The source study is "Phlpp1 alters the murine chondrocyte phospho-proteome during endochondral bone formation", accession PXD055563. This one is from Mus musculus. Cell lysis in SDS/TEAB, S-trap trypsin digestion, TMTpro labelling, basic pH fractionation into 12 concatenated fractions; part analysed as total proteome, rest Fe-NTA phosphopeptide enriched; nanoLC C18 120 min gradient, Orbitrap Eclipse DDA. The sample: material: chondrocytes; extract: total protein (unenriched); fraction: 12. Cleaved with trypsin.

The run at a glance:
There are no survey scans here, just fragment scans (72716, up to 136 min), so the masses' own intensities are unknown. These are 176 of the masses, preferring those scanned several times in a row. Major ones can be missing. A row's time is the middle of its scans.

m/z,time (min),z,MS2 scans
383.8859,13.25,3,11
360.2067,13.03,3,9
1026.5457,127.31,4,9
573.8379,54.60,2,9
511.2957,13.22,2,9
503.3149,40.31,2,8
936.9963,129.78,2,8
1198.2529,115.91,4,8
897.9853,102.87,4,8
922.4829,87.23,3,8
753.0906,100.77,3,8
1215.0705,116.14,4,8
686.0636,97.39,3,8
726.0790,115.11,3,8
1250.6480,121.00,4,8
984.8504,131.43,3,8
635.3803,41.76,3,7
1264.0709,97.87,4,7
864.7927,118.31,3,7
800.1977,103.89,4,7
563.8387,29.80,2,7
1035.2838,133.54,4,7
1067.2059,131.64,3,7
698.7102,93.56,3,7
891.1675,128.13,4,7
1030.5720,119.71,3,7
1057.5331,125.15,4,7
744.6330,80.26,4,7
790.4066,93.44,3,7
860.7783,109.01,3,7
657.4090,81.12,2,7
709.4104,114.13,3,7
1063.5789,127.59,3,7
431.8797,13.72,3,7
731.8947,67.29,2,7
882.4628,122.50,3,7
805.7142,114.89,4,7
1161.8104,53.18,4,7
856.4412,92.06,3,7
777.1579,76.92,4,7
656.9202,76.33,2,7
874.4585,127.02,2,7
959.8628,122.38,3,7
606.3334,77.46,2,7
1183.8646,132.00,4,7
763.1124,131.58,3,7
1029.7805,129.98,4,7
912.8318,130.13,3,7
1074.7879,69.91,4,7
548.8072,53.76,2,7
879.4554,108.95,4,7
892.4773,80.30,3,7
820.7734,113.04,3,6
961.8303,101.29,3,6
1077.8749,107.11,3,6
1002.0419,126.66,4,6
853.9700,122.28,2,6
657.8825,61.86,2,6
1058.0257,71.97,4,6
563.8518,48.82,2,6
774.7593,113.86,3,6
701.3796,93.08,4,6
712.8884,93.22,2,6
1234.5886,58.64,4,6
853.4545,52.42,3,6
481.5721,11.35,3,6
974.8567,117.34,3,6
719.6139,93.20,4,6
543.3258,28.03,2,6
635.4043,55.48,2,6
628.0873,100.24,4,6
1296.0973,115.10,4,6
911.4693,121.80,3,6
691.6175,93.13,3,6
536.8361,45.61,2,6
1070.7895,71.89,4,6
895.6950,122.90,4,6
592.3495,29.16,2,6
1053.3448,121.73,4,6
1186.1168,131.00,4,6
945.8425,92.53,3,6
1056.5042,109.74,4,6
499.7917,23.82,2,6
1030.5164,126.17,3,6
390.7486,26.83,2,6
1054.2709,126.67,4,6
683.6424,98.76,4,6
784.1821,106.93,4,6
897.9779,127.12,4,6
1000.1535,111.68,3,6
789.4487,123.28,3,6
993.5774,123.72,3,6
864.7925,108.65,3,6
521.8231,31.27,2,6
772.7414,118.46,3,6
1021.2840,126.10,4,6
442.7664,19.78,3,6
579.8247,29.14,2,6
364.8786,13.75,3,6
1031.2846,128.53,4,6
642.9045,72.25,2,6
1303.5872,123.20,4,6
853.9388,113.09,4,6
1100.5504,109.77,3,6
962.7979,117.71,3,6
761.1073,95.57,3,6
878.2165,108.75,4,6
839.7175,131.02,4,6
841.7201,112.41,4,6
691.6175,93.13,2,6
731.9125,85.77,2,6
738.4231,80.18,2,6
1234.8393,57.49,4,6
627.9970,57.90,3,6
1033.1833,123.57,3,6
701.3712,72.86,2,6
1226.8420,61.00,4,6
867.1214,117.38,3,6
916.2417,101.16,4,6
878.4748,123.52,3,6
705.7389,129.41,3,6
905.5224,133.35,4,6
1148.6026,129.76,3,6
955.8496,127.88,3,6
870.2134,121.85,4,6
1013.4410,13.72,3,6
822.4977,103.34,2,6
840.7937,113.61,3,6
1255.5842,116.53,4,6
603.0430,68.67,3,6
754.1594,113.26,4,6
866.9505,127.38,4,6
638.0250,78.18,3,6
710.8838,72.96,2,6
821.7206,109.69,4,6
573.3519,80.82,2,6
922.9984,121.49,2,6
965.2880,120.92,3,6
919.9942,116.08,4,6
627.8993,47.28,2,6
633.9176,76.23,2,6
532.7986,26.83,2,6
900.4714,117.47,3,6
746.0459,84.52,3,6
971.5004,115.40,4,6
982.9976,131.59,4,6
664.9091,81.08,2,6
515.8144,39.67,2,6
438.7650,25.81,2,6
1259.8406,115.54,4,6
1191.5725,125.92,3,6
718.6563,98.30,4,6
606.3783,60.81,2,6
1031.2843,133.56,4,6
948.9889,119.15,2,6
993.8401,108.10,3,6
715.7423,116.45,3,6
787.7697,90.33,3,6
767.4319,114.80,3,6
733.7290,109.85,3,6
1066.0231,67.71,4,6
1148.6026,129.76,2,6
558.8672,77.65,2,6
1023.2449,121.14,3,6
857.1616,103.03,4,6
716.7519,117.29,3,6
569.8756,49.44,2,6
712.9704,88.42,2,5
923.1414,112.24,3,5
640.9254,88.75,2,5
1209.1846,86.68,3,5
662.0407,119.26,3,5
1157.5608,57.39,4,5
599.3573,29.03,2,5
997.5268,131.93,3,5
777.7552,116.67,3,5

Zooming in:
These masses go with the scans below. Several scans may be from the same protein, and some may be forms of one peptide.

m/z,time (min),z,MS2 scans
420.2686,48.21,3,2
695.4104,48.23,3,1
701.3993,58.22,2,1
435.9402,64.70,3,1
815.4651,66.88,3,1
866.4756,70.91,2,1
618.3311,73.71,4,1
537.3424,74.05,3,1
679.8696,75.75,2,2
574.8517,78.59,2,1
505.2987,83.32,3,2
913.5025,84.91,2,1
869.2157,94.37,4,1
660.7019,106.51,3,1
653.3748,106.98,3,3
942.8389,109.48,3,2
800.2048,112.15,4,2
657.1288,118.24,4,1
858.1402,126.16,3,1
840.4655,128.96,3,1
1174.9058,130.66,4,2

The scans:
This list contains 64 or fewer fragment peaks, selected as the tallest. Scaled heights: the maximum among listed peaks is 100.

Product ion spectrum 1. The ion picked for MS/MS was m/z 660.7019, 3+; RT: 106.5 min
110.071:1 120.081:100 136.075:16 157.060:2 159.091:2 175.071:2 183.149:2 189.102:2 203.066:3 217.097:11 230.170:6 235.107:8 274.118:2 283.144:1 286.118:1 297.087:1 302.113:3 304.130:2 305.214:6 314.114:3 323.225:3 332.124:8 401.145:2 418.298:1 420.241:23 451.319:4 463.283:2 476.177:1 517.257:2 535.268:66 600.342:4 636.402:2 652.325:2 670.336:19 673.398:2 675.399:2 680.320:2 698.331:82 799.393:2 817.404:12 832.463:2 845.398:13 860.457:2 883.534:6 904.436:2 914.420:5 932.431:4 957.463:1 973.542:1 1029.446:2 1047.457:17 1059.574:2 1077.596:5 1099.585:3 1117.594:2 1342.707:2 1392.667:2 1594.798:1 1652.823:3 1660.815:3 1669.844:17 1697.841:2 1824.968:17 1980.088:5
Marked peaks: none made
Interpretation: none found

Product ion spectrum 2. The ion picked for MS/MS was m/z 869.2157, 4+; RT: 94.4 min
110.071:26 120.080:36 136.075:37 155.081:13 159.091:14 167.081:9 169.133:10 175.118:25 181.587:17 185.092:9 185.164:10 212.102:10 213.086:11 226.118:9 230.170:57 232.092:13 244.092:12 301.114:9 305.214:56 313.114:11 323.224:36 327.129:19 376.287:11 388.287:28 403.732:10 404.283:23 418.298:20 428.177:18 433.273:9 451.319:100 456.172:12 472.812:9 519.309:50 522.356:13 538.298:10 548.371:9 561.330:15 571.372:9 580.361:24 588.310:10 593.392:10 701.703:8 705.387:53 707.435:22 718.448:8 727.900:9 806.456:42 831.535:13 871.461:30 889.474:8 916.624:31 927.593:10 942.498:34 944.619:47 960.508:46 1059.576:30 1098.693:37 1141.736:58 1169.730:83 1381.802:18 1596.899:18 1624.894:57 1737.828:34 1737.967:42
Marked peaks: 451.32 y1; 580.36 y2; 806.46 y4; 403.73 y4^2; 718.45 b4; 831.54 b5; 944.62 b6; 472.81 b6^2; 1098.69 b8; 1169.73 b9; 1381.80 b11; 1624.89 b13; 1737.97 b14; 927.59 b6-NH3; 916.62 a6; 1141.74 a9; 1596.90 a13; 226.12 int. PGA; 327.13 int. PDN; 428.18 int. PSNE; 456.17 int. PDNE; 120.08 F immonium; 305.21 intact tag
Interpretation: (+304.21)-RVSAILPGAPDNELPSNEVFQEPEEK(+304.21) (confidence 90%)

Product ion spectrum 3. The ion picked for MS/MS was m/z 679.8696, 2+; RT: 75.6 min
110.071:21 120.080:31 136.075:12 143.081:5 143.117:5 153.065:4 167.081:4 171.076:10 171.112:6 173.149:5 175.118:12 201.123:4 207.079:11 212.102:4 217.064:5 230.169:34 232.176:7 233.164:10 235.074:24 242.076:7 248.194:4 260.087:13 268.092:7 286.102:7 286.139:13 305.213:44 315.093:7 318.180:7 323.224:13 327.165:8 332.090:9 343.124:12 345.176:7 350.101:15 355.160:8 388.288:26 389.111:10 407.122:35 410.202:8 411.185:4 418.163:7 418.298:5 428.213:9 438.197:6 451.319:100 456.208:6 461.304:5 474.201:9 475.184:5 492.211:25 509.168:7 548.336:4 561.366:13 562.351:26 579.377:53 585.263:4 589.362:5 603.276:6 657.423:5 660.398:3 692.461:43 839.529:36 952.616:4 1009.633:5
Marked peaks: 451.32 y1; 579.38 y2; 692.46 y3; 839.53 y4; 952.62 y5; 1009.63 y6; 235.07 b2; 350.10 b3; 407.12 b4; 561.37 y2-H2O; 562.35 y2-NH3; 171.08 b2-CH4SO; 217.06 b2-H2O; 286.10 b3-CH4SO; 332.09 b3-H2O; 343.12 b4-CH4SO; 389.11 b4-H2O; 456.21 b5-CH4SO; 603.28 b6-CH4SO; 207.08 a2; 143.12 int. GL-CO; 171.11 int. GL; 242.08 int. SDG-H2O; 260.09 int. SDG; 286.14 int. DGL; 318.18 int. GLF; 120.08 F immonium; 305.21 intact tag
Interpretation: M(+15.99)SDGLFLQK(+304.21) (confidence 99%)

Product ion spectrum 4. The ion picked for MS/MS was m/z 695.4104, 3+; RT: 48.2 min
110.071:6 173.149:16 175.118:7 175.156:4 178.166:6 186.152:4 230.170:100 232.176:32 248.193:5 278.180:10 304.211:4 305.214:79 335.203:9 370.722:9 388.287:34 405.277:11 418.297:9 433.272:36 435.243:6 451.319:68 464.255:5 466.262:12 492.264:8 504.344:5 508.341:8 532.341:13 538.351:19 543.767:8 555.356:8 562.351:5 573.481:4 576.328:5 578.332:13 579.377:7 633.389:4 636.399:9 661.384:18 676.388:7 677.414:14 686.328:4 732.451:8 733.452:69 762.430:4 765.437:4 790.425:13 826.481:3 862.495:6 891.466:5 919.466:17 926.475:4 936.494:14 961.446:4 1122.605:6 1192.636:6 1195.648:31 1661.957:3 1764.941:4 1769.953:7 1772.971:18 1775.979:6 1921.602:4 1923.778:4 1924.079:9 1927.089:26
Marked peaks: 451.32 y1; 508.34 y2; 579.38 y3; 636.40 y4; 733.45 y5; 826.48 y10^2; 433.27 b1; 532.34 b2; 661.38 b3; 790.43 b4; 919.47 b5; 676.39 b6^2; 562.35 y3-NH3; 405.28 a1; 504.34 a2; 633.39 a3; 762.43 a4; 305.21 intact tag
Interpretation: (+304.21)-QVEEEK(+304.21)PGAGK(+304.21) (confidence 99%)

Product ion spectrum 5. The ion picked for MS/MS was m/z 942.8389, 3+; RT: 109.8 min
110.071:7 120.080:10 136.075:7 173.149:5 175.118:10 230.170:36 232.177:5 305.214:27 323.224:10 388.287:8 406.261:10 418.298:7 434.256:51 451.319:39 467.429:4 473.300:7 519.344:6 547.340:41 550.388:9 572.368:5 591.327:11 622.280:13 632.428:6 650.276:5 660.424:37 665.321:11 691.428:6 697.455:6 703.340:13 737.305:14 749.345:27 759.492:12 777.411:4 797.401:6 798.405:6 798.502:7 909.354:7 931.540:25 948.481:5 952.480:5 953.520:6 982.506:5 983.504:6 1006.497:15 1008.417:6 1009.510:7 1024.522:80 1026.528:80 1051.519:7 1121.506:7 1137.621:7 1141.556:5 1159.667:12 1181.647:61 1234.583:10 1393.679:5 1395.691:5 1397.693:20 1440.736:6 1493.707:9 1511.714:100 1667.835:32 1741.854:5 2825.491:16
Marked peaks: 451.32 y1; 550.39 y2; 697.46 y3; 798.50 y4; 1159.67 y7; 948.48 y14^2; 434.26 b1; 547.34 b2; 660.42 b3; 759.49 b4; 931.54 b6; 1667.84 b13; 1393.68 y9-H2O; 797.40 y11-H2O^2; 406.26 a1; 519.34 a2; 632.43 a3; 120.08 F immonium; 136.08 Y immonium; 305.21 intact tag
Interpretation: (+304.21)-EILVGDVGQTVDDPYTTFVK(+304.21) plus a sodium ion in place of a proton (+21.982 Da), site not determined (confidence 90%)

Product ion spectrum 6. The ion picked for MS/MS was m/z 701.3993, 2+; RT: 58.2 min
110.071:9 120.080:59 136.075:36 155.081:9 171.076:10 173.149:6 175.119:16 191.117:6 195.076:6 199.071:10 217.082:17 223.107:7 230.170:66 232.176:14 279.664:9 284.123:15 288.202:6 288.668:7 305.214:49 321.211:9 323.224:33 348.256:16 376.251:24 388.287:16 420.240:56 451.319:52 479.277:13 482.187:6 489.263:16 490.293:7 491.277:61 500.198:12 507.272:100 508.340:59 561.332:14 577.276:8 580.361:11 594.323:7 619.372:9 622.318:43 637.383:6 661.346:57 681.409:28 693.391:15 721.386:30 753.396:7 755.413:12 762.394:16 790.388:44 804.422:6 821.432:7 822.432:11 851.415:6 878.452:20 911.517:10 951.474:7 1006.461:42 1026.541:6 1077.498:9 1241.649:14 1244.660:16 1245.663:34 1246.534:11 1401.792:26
Marked peaks: 451.32 y1; 580.36 y2; 681.41 y3; 911.52 y5; 1026.54 y6; 376.25 b1; 491.28 b2; 622.32 b3; 721.39 b4; 822.43 b5; 951.47 b6; 804.42 b5-H2O; 348.26 a1; 594.32 a3; 693.39 a4; 1401.79 prec; 305.21 intact tag
Interpretation: (+304.21)-ADMVTEK(+304.21) (confidence 99%)

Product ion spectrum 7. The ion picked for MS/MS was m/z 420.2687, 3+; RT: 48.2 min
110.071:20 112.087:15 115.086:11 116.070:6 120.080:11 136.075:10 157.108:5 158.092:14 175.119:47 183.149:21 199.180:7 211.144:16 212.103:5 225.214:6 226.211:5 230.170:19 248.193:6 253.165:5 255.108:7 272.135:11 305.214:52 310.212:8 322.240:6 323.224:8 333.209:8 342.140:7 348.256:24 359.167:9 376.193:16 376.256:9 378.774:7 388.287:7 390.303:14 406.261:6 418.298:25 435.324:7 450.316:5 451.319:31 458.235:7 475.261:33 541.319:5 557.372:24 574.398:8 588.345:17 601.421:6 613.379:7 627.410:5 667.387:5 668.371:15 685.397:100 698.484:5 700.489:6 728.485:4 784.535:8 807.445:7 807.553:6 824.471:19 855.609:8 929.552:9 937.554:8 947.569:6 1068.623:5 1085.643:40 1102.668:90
Marked peaks: 175.12 y1; 376.19 y3; 475.26 y4; 588.35 y5; 685.40 y6; 418.30 b1; 574.40 b2; 784.54 b4; 157.11 y1-H2O; 158.09 y1-NH3; 272.14 y2-NH3; 359.17 y3-NH3; 458.24 y4-NH3; 667.39 y6-H2O; 668.37 y6-NH3; 824.47 y7-NH3; 557.37 b2-NH3; 390.30 a1; 310.21 int. PIV; 112.09 R-NH3 immonium; 305.21 intact tag
Interpretation: (+304.21)-LRPIVSNR (confidence 99%)

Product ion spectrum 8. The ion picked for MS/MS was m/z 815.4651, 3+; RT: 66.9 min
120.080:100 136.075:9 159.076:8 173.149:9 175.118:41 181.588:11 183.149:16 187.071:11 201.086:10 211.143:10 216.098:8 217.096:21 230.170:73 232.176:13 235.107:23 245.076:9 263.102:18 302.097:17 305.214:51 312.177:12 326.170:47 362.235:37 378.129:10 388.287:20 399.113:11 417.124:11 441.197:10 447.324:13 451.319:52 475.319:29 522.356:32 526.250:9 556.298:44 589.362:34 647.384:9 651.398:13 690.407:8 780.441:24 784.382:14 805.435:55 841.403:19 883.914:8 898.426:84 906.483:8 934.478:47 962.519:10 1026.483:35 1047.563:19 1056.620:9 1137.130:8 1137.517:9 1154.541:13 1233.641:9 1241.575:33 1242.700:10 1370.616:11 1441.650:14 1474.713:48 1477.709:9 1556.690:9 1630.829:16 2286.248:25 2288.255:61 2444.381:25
Marked peaks: 451.32 y1; 522.36 y2; 651.40 y3; 780.44 y4; 362.24 b1; 475.32 b2; 589.36 b3; 690.41 b4; 805.44 b5; 934.48 b6; 1047.56 b7; 447.32 a2; 906.48 a6; 2444.38 prec; 305.21 intact tag
Interpretation: (+304.21)-GLNTDELGQK(+304.21)EEAK(+304.21) (confidence 99%)

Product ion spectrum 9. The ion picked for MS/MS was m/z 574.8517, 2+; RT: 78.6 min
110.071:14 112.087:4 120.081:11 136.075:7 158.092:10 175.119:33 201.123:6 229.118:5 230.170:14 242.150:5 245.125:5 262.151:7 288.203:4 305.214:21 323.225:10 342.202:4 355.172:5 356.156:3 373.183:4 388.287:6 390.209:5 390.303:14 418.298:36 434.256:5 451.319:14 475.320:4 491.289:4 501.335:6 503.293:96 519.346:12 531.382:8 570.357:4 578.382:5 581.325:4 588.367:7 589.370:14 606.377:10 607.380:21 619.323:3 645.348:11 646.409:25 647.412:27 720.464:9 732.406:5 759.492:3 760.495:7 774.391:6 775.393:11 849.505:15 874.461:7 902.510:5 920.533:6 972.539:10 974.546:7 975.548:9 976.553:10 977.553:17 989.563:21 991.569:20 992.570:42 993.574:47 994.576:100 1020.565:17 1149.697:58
Marked peaks: 175.12 y1; 262.15 y2; 390.21 y3; 503.29 y4; 418.30 b1; 531.38 b2; 646.41 b3; 759.49 b4; 158.09 y1-NH3; 245.13 y2-NH3; 373.18 y3-NH3; 390.30 a1; 342.20 int. LDL; 112.09 R-NH3 immonium; 305.21 intact tag
Interpretation: (+304.21)-LLDLQSR (confidence 98%)

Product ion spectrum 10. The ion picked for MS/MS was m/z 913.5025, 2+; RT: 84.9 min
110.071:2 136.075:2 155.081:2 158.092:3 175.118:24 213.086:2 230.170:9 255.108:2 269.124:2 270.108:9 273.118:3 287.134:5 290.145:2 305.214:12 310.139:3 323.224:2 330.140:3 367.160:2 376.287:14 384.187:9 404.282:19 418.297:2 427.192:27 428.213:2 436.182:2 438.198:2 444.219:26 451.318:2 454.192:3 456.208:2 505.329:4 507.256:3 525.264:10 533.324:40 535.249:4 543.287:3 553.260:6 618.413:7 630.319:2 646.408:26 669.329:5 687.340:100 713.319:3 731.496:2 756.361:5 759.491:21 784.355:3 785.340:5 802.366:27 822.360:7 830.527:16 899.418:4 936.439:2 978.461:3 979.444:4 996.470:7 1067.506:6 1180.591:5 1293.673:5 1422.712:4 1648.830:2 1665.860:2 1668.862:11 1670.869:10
Marked peaks: 175.12 y1; 290.15 y2; 444.22 y4; 543.29 y5; 630.32 y6; 687.34 y7; 802.37 y8; 899.42 y9; 996.47 y10; 1067.51 y11; 1180.59 y12; 1293.67 y13; 1422.71 y14; 404.28 b1; 533.32 b2; 646.41 b3; 759.49 b4; 830.53 b5; 158.09 y1-NH3; 273.12 y2-NH3; 330.14 y3-NH3; 427.19 y4-NH3; 669.33 y7-H2O; 784.36 y8-H2O; 785.34 y8-NH3; 978.46 y10-H2O; 979.44 y10-NH3; 376.29 a1; 505.33 a2; 618.41 a3; 731.50 a4; 155.08 int. PG; 213.09 int. PN(+0.98); 270.11 int. PN(+0.98)G; 310.14 int. PPN(+0.98); 367.16 int. PPN(+0.98)G; 454.19 int. PPN(+0.98)GS; 456.21 int. PN(+0.98)GSV; 553.26 int. PPN(+0.98)GSV; 305.21 intact tag
Interpretation: (+304.21)-VEILAPPN(+0.98)GSVPGDR (confidence 99%)

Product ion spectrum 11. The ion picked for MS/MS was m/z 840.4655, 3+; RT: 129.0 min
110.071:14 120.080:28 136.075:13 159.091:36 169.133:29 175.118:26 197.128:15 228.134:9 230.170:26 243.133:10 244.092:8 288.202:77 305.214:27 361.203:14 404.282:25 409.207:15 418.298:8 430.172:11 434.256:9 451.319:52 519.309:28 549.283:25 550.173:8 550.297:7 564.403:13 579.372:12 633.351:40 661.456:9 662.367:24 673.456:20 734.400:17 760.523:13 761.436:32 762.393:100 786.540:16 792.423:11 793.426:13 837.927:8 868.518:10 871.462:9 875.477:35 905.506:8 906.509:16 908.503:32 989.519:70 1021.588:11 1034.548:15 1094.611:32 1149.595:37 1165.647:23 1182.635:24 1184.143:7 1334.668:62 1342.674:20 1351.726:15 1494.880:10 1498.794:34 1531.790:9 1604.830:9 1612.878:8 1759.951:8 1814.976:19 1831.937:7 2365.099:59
Marked peaks: 451.32 y1; 564.40 y2; 661.46 y3; 1094.61 y7; 1165.65 y8; 1351.73 y9; 1498.79 y10; 434.26 b1; 549.28 b2; 662.37 b3; 761.44 b4; 908.50 b5; 1021.59 b6; 871.46 y12-NH3^2; 120.08 F immonium; 159.09 W immonium; 305.21 intact tag
Interpretation: (+304.21)-EDLVFIFWAPENAPLK(+304.21) plus a sodium ion in place of a proton (+21.982 Da), site not determined (confidence 90%)

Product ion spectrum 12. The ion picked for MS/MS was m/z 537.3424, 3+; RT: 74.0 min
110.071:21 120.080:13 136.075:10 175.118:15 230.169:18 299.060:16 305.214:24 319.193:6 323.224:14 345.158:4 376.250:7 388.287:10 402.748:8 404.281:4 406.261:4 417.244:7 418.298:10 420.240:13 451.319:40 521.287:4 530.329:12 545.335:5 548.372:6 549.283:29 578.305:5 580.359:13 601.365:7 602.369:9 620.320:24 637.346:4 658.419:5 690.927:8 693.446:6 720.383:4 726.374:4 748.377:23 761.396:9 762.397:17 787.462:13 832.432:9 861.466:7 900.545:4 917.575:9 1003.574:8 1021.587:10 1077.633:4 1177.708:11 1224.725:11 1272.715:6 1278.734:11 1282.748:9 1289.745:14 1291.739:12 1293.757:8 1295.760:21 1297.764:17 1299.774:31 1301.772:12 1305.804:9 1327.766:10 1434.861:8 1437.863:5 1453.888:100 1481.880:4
Marked peaks: 451.32 y1; 580.36 y2; 693.45 y3; 406.26 b1; 402.75 b4^2; 917.58 b5; 545.34 b2-NH3; 658.42 b3-NH3; 787.46 b4-NH3; 900.55 b5-NH3; 305.21 intact tag
Interpretation: (+304.21)-TRLEILEK(+304.21) (confidence 90%)

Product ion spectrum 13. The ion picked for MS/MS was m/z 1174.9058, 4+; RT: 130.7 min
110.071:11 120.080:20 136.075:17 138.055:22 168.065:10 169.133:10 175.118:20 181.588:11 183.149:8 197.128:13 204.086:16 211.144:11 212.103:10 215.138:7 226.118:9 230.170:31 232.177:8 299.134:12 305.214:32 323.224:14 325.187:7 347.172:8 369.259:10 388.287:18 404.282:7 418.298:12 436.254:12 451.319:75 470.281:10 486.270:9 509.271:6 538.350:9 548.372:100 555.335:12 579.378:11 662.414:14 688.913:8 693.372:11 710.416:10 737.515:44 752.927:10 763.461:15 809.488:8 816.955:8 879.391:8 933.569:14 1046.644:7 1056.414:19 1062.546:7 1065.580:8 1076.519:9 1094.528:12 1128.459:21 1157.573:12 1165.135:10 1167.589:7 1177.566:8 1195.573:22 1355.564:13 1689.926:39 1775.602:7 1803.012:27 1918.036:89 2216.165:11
Marked peaks: 451.32 y1; 548.37 y2; 662.41 y3; 763.46 y4; 933.57 y6; 1046.64 y7; 737.52 b1; 369.26 b1^2; 752.93 b8^2; 816.96 b9^2; 1689.93 b10; 1803.01 b11; 1918.04 b12; 2216.17 b15; 169.13 int. PV-CO; 183.15 int. PL-CO; 197.13 int. PV; 211.14 int. PL; 212.10 int. PN; 215.14 int. LT; 299.13 int. PNS; 347.17 int. FQA; 486.27 int. PLFQ; 509.27 int. PNSPL; 120.08 F immonium; 305.21 intact tag
Interpretation: (+304.21)-K(+304.21)PSPEELDQGIDPNSPLFQAILDNPVVQLGLTNPK(+304.21) (confidence 90%)
Probable second peptide in the scan: (+304.21)-SVSDGQESTPPTPAPTSGIVGALMEVMQK(+304.21), 3+, precursor 1174.95. Ions: 579.38 y2; 693.37 b4; 710.42 y3; 809.49 y4; 1094.53 b8; 1195.57 b9

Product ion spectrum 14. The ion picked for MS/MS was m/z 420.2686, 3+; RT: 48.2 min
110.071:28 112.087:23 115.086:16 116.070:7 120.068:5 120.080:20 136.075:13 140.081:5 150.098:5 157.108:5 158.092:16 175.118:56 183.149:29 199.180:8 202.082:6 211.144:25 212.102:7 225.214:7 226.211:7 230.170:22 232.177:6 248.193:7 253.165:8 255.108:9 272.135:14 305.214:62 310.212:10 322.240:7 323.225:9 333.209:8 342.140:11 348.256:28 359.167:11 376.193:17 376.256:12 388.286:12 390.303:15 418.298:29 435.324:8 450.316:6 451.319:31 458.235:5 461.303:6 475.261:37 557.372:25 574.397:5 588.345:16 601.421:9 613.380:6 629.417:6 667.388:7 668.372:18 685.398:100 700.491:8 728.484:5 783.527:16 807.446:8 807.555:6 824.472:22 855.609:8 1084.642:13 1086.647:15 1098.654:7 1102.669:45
Same precursor as scan 7 and at about the same time. Shared peaks include that scan's b1, b2, y1, y3, y4, y5 and y6.
Marked peaks: 175.12 y1; 376.19 y3; 475.26 y4; 588.35 y5; 685.40 y6; 418.30 b1; 574.40 b2; 157.11 y1-H2O; 158.09 y1-NH3; 272.14 y2-NH3; 359.17 y3-NH3; 458.24 y4-NH3; 667.39 y6-H2O; 668.37 y6-NH3; 824.47 y7-NH3; 557.37 b2-NH3; 390.30 a1; 310.21 int. PIV; 112.09 R-NH3 immonium; 305.21 intact tag
Interpretation: (+304.21)-LRPIVSNR (confidence 99%)

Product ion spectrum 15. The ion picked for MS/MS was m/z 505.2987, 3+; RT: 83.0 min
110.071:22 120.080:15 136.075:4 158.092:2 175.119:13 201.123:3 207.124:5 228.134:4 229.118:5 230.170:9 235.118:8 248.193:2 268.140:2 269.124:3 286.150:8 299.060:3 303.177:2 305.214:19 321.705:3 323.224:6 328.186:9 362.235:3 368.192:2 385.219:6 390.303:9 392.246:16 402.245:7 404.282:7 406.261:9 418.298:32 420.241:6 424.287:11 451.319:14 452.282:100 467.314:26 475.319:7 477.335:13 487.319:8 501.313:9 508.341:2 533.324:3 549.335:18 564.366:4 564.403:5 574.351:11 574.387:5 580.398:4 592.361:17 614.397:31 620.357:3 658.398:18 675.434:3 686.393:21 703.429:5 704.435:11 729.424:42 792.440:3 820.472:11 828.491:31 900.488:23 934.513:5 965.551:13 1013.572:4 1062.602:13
Marked peaks: 175.12 y1; 303.18 y2; 402.25 y3; 501.31 y4; 614.40 y5; 729.42 y6; 828.49 y7; 965.55 y8; 1062.60 y9; 452.28 b1; 549.34 b2; 686.39 b3; 900.49 b5; 1013.57 b6; 158.09 y1-NH3; 286.15 y2-NH3; 385.22 y3-NH3; 424.29 a1; 658.40 a3; 201.12 int. DL-CO; 207.12 int. PH-CO; 228.13 int. VQ; 229.12 int. DL; 235.12 int. PH; 328.19 int. VDL; 110.07 H immonium; 120.08 F immonium; 305.21 intact tag
Interpretation: (+304.21)-FPHVDLVVQR (confidence 99%)

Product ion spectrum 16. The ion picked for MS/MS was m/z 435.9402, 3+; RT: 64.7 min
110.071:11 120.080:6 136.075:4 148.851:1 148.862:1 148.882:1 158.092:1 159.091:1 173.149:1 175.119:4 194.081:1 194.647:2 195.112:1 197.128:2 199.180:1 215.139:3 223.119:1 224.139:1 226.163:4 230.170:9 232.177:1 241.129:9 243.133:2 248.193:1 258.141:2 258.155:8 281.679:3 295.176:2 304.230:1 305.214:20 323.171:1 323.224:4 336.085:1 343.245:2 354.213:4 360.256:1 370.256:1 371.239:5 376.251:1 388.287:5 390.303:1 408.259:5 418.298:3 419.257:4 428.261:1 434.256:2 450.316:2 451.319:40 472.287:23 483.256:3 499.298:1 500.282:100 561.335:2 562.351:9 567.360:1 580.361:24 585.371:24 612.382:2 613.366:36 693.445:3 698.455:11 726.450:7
Compared with scan 12, the neutral mass is about 304.21 Da lighter. Recurring here: scan 12's y1, y2 and y3. Shifted by that mass: that scan's b5 to 613.37.
Marked peaks: 451.32 y1; 226.16 y1^2; 580.36 y2; 693.45 y3; 258.16 b2; 371.24 b3; 500.28 b4; 613.37 b5; 726.45 b6; 562.35 y2-H2O; 281.68 y2-H2O^2; 241.13 b2-NH3; 354.21 b3-NH3; 483.26 b4-NH3; 343.25 a3; 472.29 a4; 585.37 a5; 698.46 a6; 215.14 int. LE-CO; 243.13 int. LE; 305.21 intact tag
Interpretation: TRLEILEK(+304.21) (confidence 99%)

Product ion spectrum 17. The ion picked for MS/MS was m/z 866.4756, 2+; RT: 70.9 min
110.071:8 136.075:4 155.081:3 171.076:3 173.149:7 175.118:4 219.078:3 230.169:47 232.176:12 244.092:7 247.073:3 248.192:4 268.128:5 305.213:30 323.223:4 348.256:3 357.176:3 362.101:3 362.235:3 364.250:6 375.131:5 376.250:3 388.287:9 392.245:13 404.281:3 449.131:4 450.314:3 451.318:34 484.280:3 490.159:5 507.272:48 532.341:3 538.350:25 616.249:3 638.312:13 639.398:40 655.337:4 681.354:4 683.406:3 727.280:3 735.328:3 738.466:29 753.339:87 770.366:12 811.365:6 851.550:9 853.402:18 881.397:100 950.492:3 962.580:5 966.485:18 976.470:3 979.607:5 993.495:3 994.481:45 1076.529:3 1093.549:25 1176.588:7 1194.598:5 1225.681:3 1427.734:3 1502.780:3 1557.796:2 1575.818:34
Marked peaks: 451.32 y1; 538.35 y2; 639.40 y3; 738.47 y4; 851.55 y5; 979.61 y6; 1225.68 y8; 392.25 b1; 507.27 b2; 638.31 b3; 753.34 b4; 881.40 b5; 994.48 b6; 1093.55 b7; 1194.60 b8; 962.58 y6-NH3; 735.33 b4-H2O; 976.47 b6-H2O; 1076.53 b7-NH3; 1176.59 b8-H2O; 364.25 a1; 853.40 a5; 966.49 a6; 219.08 int. DM-CO; 244.09 int. DQ; 247.07 int. DM; 357.18 int. DQI; 362.10 int. DMD; 375.13 int. MDQ; 490.16 int. DMDQ; 305.21 intact tag
Interpretation: (+304.21)-SDMDQIVTSK(+304.21) (confidence 99%)

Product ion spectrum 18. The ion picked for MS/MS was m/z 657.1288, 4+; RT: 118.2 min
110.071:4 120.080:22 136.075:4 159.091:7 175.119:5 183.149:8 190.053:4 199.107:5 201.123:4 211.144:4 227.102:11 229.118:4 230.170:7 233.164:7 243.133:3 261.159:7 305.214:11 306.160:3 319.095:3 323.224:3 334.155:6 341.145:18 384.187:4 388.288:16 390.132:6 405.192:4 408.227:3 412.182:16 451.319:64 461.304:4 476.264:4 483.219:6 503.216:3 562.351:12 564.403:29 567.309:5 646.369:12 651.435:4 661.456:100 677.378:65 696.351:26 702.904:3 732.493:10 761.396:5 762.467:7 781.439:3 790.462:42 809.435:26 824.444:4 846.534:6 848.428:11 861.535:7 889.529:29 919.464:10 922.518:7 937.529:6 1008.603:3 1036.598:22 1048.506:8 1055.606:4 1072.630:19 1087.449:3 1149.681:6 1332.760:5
Compared with scan 11, this peptide measures about 106.11 Da heavier. The peaks in common include scan 11's y1, y2 and y3.
Marked peaks: 451.32 y1; 564.40 y2; 661.46 y3; 732.49 y4; 846.53 y5; 1072.63 y7; 562.35 b2; 677.38 b3; 790.46 b4; 889.53 b5; 1036.60 b6; 1149.68 b7; 1055.61 y7-NH3; 762.47 a4; 861.54 a5; 1008.60 a6; 183.15 int. PL-CO; 199.11 int. PE-CO; 201.12 int. DL-CO; 211.14 int. PL; 227.10 int. PE; 229.12 int. DL; 233.16 int. FI-CO; 261.16 int. FI; 306.16 int. FW-CO; 334.16 int. FW; 341.15 int. PEN; 405.19 int. FWA; 408.23 int. FIF; 412.18 int. APEN; 120.08 F immonium; 159.09 W immonium; 305.21 intact tag
Interpretation: K(+304.21)EDLVFIFWAPENAPLK(+304.21) (confidence 98%)

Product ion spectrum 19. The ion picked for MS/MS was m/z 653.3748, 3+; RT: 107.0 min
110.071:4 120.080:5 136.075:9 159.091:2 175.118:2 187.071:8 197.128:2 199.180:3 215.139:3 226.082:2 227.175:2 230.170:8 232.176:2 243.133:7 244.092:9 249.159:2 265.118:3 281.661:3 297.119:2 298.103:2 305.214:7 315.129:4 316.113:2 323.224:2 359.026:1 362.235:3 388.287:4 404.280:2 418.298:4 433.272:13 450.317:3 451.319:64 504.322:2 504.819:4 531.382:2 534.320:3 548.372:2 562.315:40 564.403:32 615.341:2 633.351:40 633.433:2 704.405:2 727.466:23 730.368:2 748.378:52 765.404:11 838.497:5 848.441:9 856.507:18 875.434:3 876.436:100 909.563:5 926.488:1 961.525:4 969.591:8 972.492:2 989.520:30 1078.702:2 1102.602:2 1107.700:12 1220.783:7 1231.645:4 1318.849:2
Marked peaks: 451.32 y1; 564.40 y2; 727.47 y3; 856.51 y4; 969.59 y5; 362.24 b1; 433.27 b2; 562.32 b3; 633.35 b4; 748.38 b5; 876.44 b6; 989.52 b7; 1102.60 b8; 1231.65 b9; 838.50 y4-H2O; 615.34 b4-H2O; 730.37 b5-H2O; 972.49 b7-NH3; 534.32 a3; 848.44 a6; 961.53 a7; 187.07 int. AD; 199.18 int. II-CO; 215.14 int. IE-CO; 227.18 int. II; 243.13 int. IE; 244.09 int. DQ; 298.10 int. EAD-H2O; 315.13 int. ADQ; 316.11 int. EAD; 136.08 Y immonium; 305.21 intact tag
Interpretation: (+304.21)-GAEADQIIEYLK(+304.21) (confidence 99%)

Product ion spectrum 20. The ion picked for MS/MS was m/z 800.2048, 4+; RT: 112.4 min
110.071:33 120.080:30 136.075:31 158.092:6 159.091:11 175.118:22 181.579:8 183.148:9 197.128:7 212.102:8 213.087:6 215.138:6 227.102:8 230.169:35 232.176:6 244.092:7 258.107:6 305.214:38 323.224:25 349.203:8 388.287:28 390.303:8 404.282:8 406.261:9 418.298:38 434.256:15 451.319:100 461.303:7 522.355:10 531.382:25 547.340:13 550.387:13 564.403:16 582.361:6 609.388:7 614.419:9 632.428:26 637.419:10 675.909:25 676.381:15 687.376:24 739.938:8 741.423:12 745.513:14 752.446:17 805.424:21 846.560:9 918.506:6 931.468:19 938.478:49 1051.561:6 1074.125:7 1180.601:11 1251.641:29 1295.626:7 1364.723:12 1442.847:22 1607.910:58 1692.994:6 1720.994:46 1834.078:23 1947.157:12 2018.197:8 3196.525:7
Marked peaks: 175.12 y1; 687.38 y6; 938.48 y8; 1051.56 y9; 1180.60 y10; 1251.64 y11; 1364.72 y12; 434.26 b1; 547.34 b2; 676.38 b3; 805.42 b4; 918.51 b5; 675.91 b6^2; 739.94 b7^2; 1607.91 b8; 1720.99 b9; 1834.08 b10; 1947.16 b11; 2018.20 b12; 1074.13 b13^2; 158.09 y1-NH3; 406.26 a1; 1692.99 a9; 258.11 int. QE; 110.07 H immonium; 305.21 intact tag
Interpretation: (+304.21)-EIEELK(+304.21)QELILAEIHNGVEQVR (confidence 99%)

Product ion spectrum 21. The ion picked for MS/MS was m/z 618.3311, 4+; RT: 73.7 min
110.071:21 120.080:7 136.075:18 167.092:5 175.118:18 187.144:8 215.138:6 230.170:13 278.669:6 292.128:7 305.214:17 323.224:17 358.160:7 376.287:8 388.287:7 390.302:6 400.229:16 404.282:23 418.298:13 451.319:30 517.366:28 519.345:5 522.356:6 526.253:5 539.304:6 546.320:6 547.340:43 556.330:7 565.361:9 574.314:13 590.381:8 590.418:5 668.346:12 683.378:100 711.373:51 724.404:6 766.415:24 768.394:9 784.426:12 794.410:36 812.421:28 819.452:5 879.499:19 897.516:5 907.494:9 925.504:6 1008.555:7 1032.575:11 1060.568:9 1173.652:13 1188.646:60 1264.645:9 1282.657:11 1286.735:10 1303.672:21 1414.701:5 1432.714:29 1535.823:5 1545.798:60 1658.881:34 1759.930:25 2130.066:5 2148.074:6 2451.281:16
Marked peaks: 175.12 y1; 400.23 y3; 556.33 y4; 278.67 y4^2; 897.52 y7; 1188.65 y9; 1303.67 y10; 1432.71 y11; 1545.80 y12; 1658.88 y13; 1759.93 y14; 574.31 b3; 711.37 b4; 812.42 b5; 925.50 b6; 1282.66 b9; 539.30 y4-NH3; 668.35 y5-NH3; 1008.56 y8-NH3; 1414.70 y11-H2O; 794.41 b5-H2O; 907.49 b6-H2O; 1264.65 b9-H2O; 546.32 a3; 683.38 a4; 784.43 a5; 187.14 int. TL-CO; 215.14 int. TL; 292.13 int. YQ; 358.16 int. LED; 110.07 H immonium; 136.08 Y immonium; 305.21 intact tag
Interpretation: (+304.21)-Q(-17.03)TGHTLLEDYQIVERPQR (confidence 70%) or something unlisted (confidence 30%)

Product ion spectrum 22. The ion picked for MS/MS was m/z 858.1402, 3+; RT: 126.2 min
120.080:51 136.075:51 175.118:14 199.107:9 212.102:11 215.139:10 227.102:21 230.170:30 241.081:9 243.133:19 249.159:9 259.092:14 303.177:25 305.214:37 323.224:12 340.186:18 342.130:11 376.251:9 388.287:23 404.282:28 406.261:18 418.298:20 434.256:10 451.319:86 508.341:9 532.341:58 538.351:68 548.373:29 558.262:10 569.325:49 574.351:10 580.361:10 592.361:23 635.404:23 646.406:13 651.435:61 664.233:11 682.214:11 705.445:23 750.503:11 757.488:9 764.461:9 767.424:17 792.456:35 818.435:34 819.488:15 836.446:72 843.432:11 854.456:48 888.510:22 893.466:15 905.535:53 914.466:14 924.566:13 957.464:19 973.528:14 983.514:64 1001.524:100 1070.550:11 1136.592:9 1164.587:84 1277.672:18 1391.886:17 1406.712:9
Marked peaks: 451.32 y1; 538.35 y2; 651.44 y3; 750.50 y4; 924.57 y6; 406.26 b1; 569.33 b2; 767.42 b4; 854.46 b5; 1001.52 b6; 1164.59 b7; 1277.67 b8; 1406.71 b9; 836.45 b5-H2O; 983.51 b6-H2O; 973.53 a6; 1136.59 a7; 199.11 int. PT; 215.14 int. LE-CO; 241.08 int. EE-H2O; 243.13 int. LE; 259.09 int. EE; 120.08 F immonium; 136.08 Y immonium; 305.21 intact tag
Interpretation: (+304.21)-TYPTSFYLEEISSVISK(+304.21) (confidence 99%)

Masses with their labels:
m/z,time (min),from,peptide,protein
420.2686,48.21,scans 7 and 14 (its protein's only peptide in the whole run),(+304.21)-LRPIVSNR,Bmpr1a (rests on one peptide)
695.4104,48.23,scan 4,(+304.21)-QVEEEK(+304.21)PGAGK(+304.21),Spart
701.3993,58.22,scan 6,(+304.21)-ADMVTEK(+304.21),Stat6
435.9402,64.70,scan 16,TRLEILEK(+304.21),Spart
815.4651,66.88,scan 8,(+304.21)-GLNTDELGQK(+304.21)EEAK(+304.21),Spart
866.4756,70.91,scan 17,(+304.21)-SDMDQIVTSK(+304.21),Niban1
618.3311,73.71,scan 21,(+304.21)-Q(-17.03)TGHTLLEDYQIVERPQR (uncertain),"Spart, if the peptide is right"
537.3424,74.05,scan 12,(+304.21)-TRLEILEK(+304.21),Spart
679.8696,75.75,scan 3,M(+15.99)SDGLFLQK(+304.21),Idh3a
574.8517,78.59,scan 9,(+304.21)-LLDLQSR,Niban1
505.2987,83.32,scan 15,(+304.21)-FPHVDLVVQR,Niban1
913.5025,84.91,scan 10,(+304.21)-VEILAPPN(+0.98)GSVPGDR,Aimp1
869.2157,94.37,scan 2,(+304.21)-RVSAILPGAPDNELPSNEVFQEPEEK(+304.21),Niban1
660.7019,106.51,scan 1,unknown,-
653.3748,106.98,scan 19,(+304.21)-GAEADQIIEYLK(+304.21),Aimp1
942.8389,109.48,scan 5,(+304.21)-EILVGDVGQTVDDPYTTFVK(+304.21) + a sodium ion in place of a proton (+21.982 Da) (site open),Cfl1
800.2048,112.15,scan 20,(+304.21)-EIEELK(+304.21)QELILAEIHNGVEQVR,Aimp1
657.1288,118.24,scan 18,K(+304.21)EDLVFIFWAPENAPLK(+304.21),Cfl1
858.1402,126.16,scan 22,(+304.21)-TYPTSFYLEEISSVISK(+304.21),Tefm
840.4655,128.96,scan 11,"(+304.21)-EDLVFIFWAPENAPLK(+304.21), carrying a sodium ion in place of a proton (+21.982 Da) at an undetermined site",Cfl1
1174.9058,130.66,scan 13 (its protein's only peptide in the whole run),(+304.21)-K(+304.21)PSPEELDQGIDPNSPLFQAILDNPVVQLGLTNPK(+304.21),Ubac1 (rests on one peptide)

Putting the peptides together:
- Scans 2, 9, 15 and 17: 4 peptides of Protein Niban 1 (Niban1, Q3UW53). These scans cover residues 310-319, 419-425, 428-437 and 599-624 of its 926 residues.
- Scans 4, 8, 12 and 16: 3 peptides of Spartin (Spart, Q8R1X6). These scans cover residues 30-43, 90-97 and 658-668 of its 671 residues. Scan 21 may belong here too.
- Scans 5, 11 and 18: 3 peptides of Cofilin-1 (Cfl1, P18760). These scans cover residues 54-73 and 96-112 of its 166 residues.
- Scans 10, 19 and 20: 3 peptides of Aminoacyl tRNA synthase complex-interacting multifunctional protein 1 (Aimp1, P31230). These scans cover residues 15-26, 58-79 and 234-248 of its 310 residues.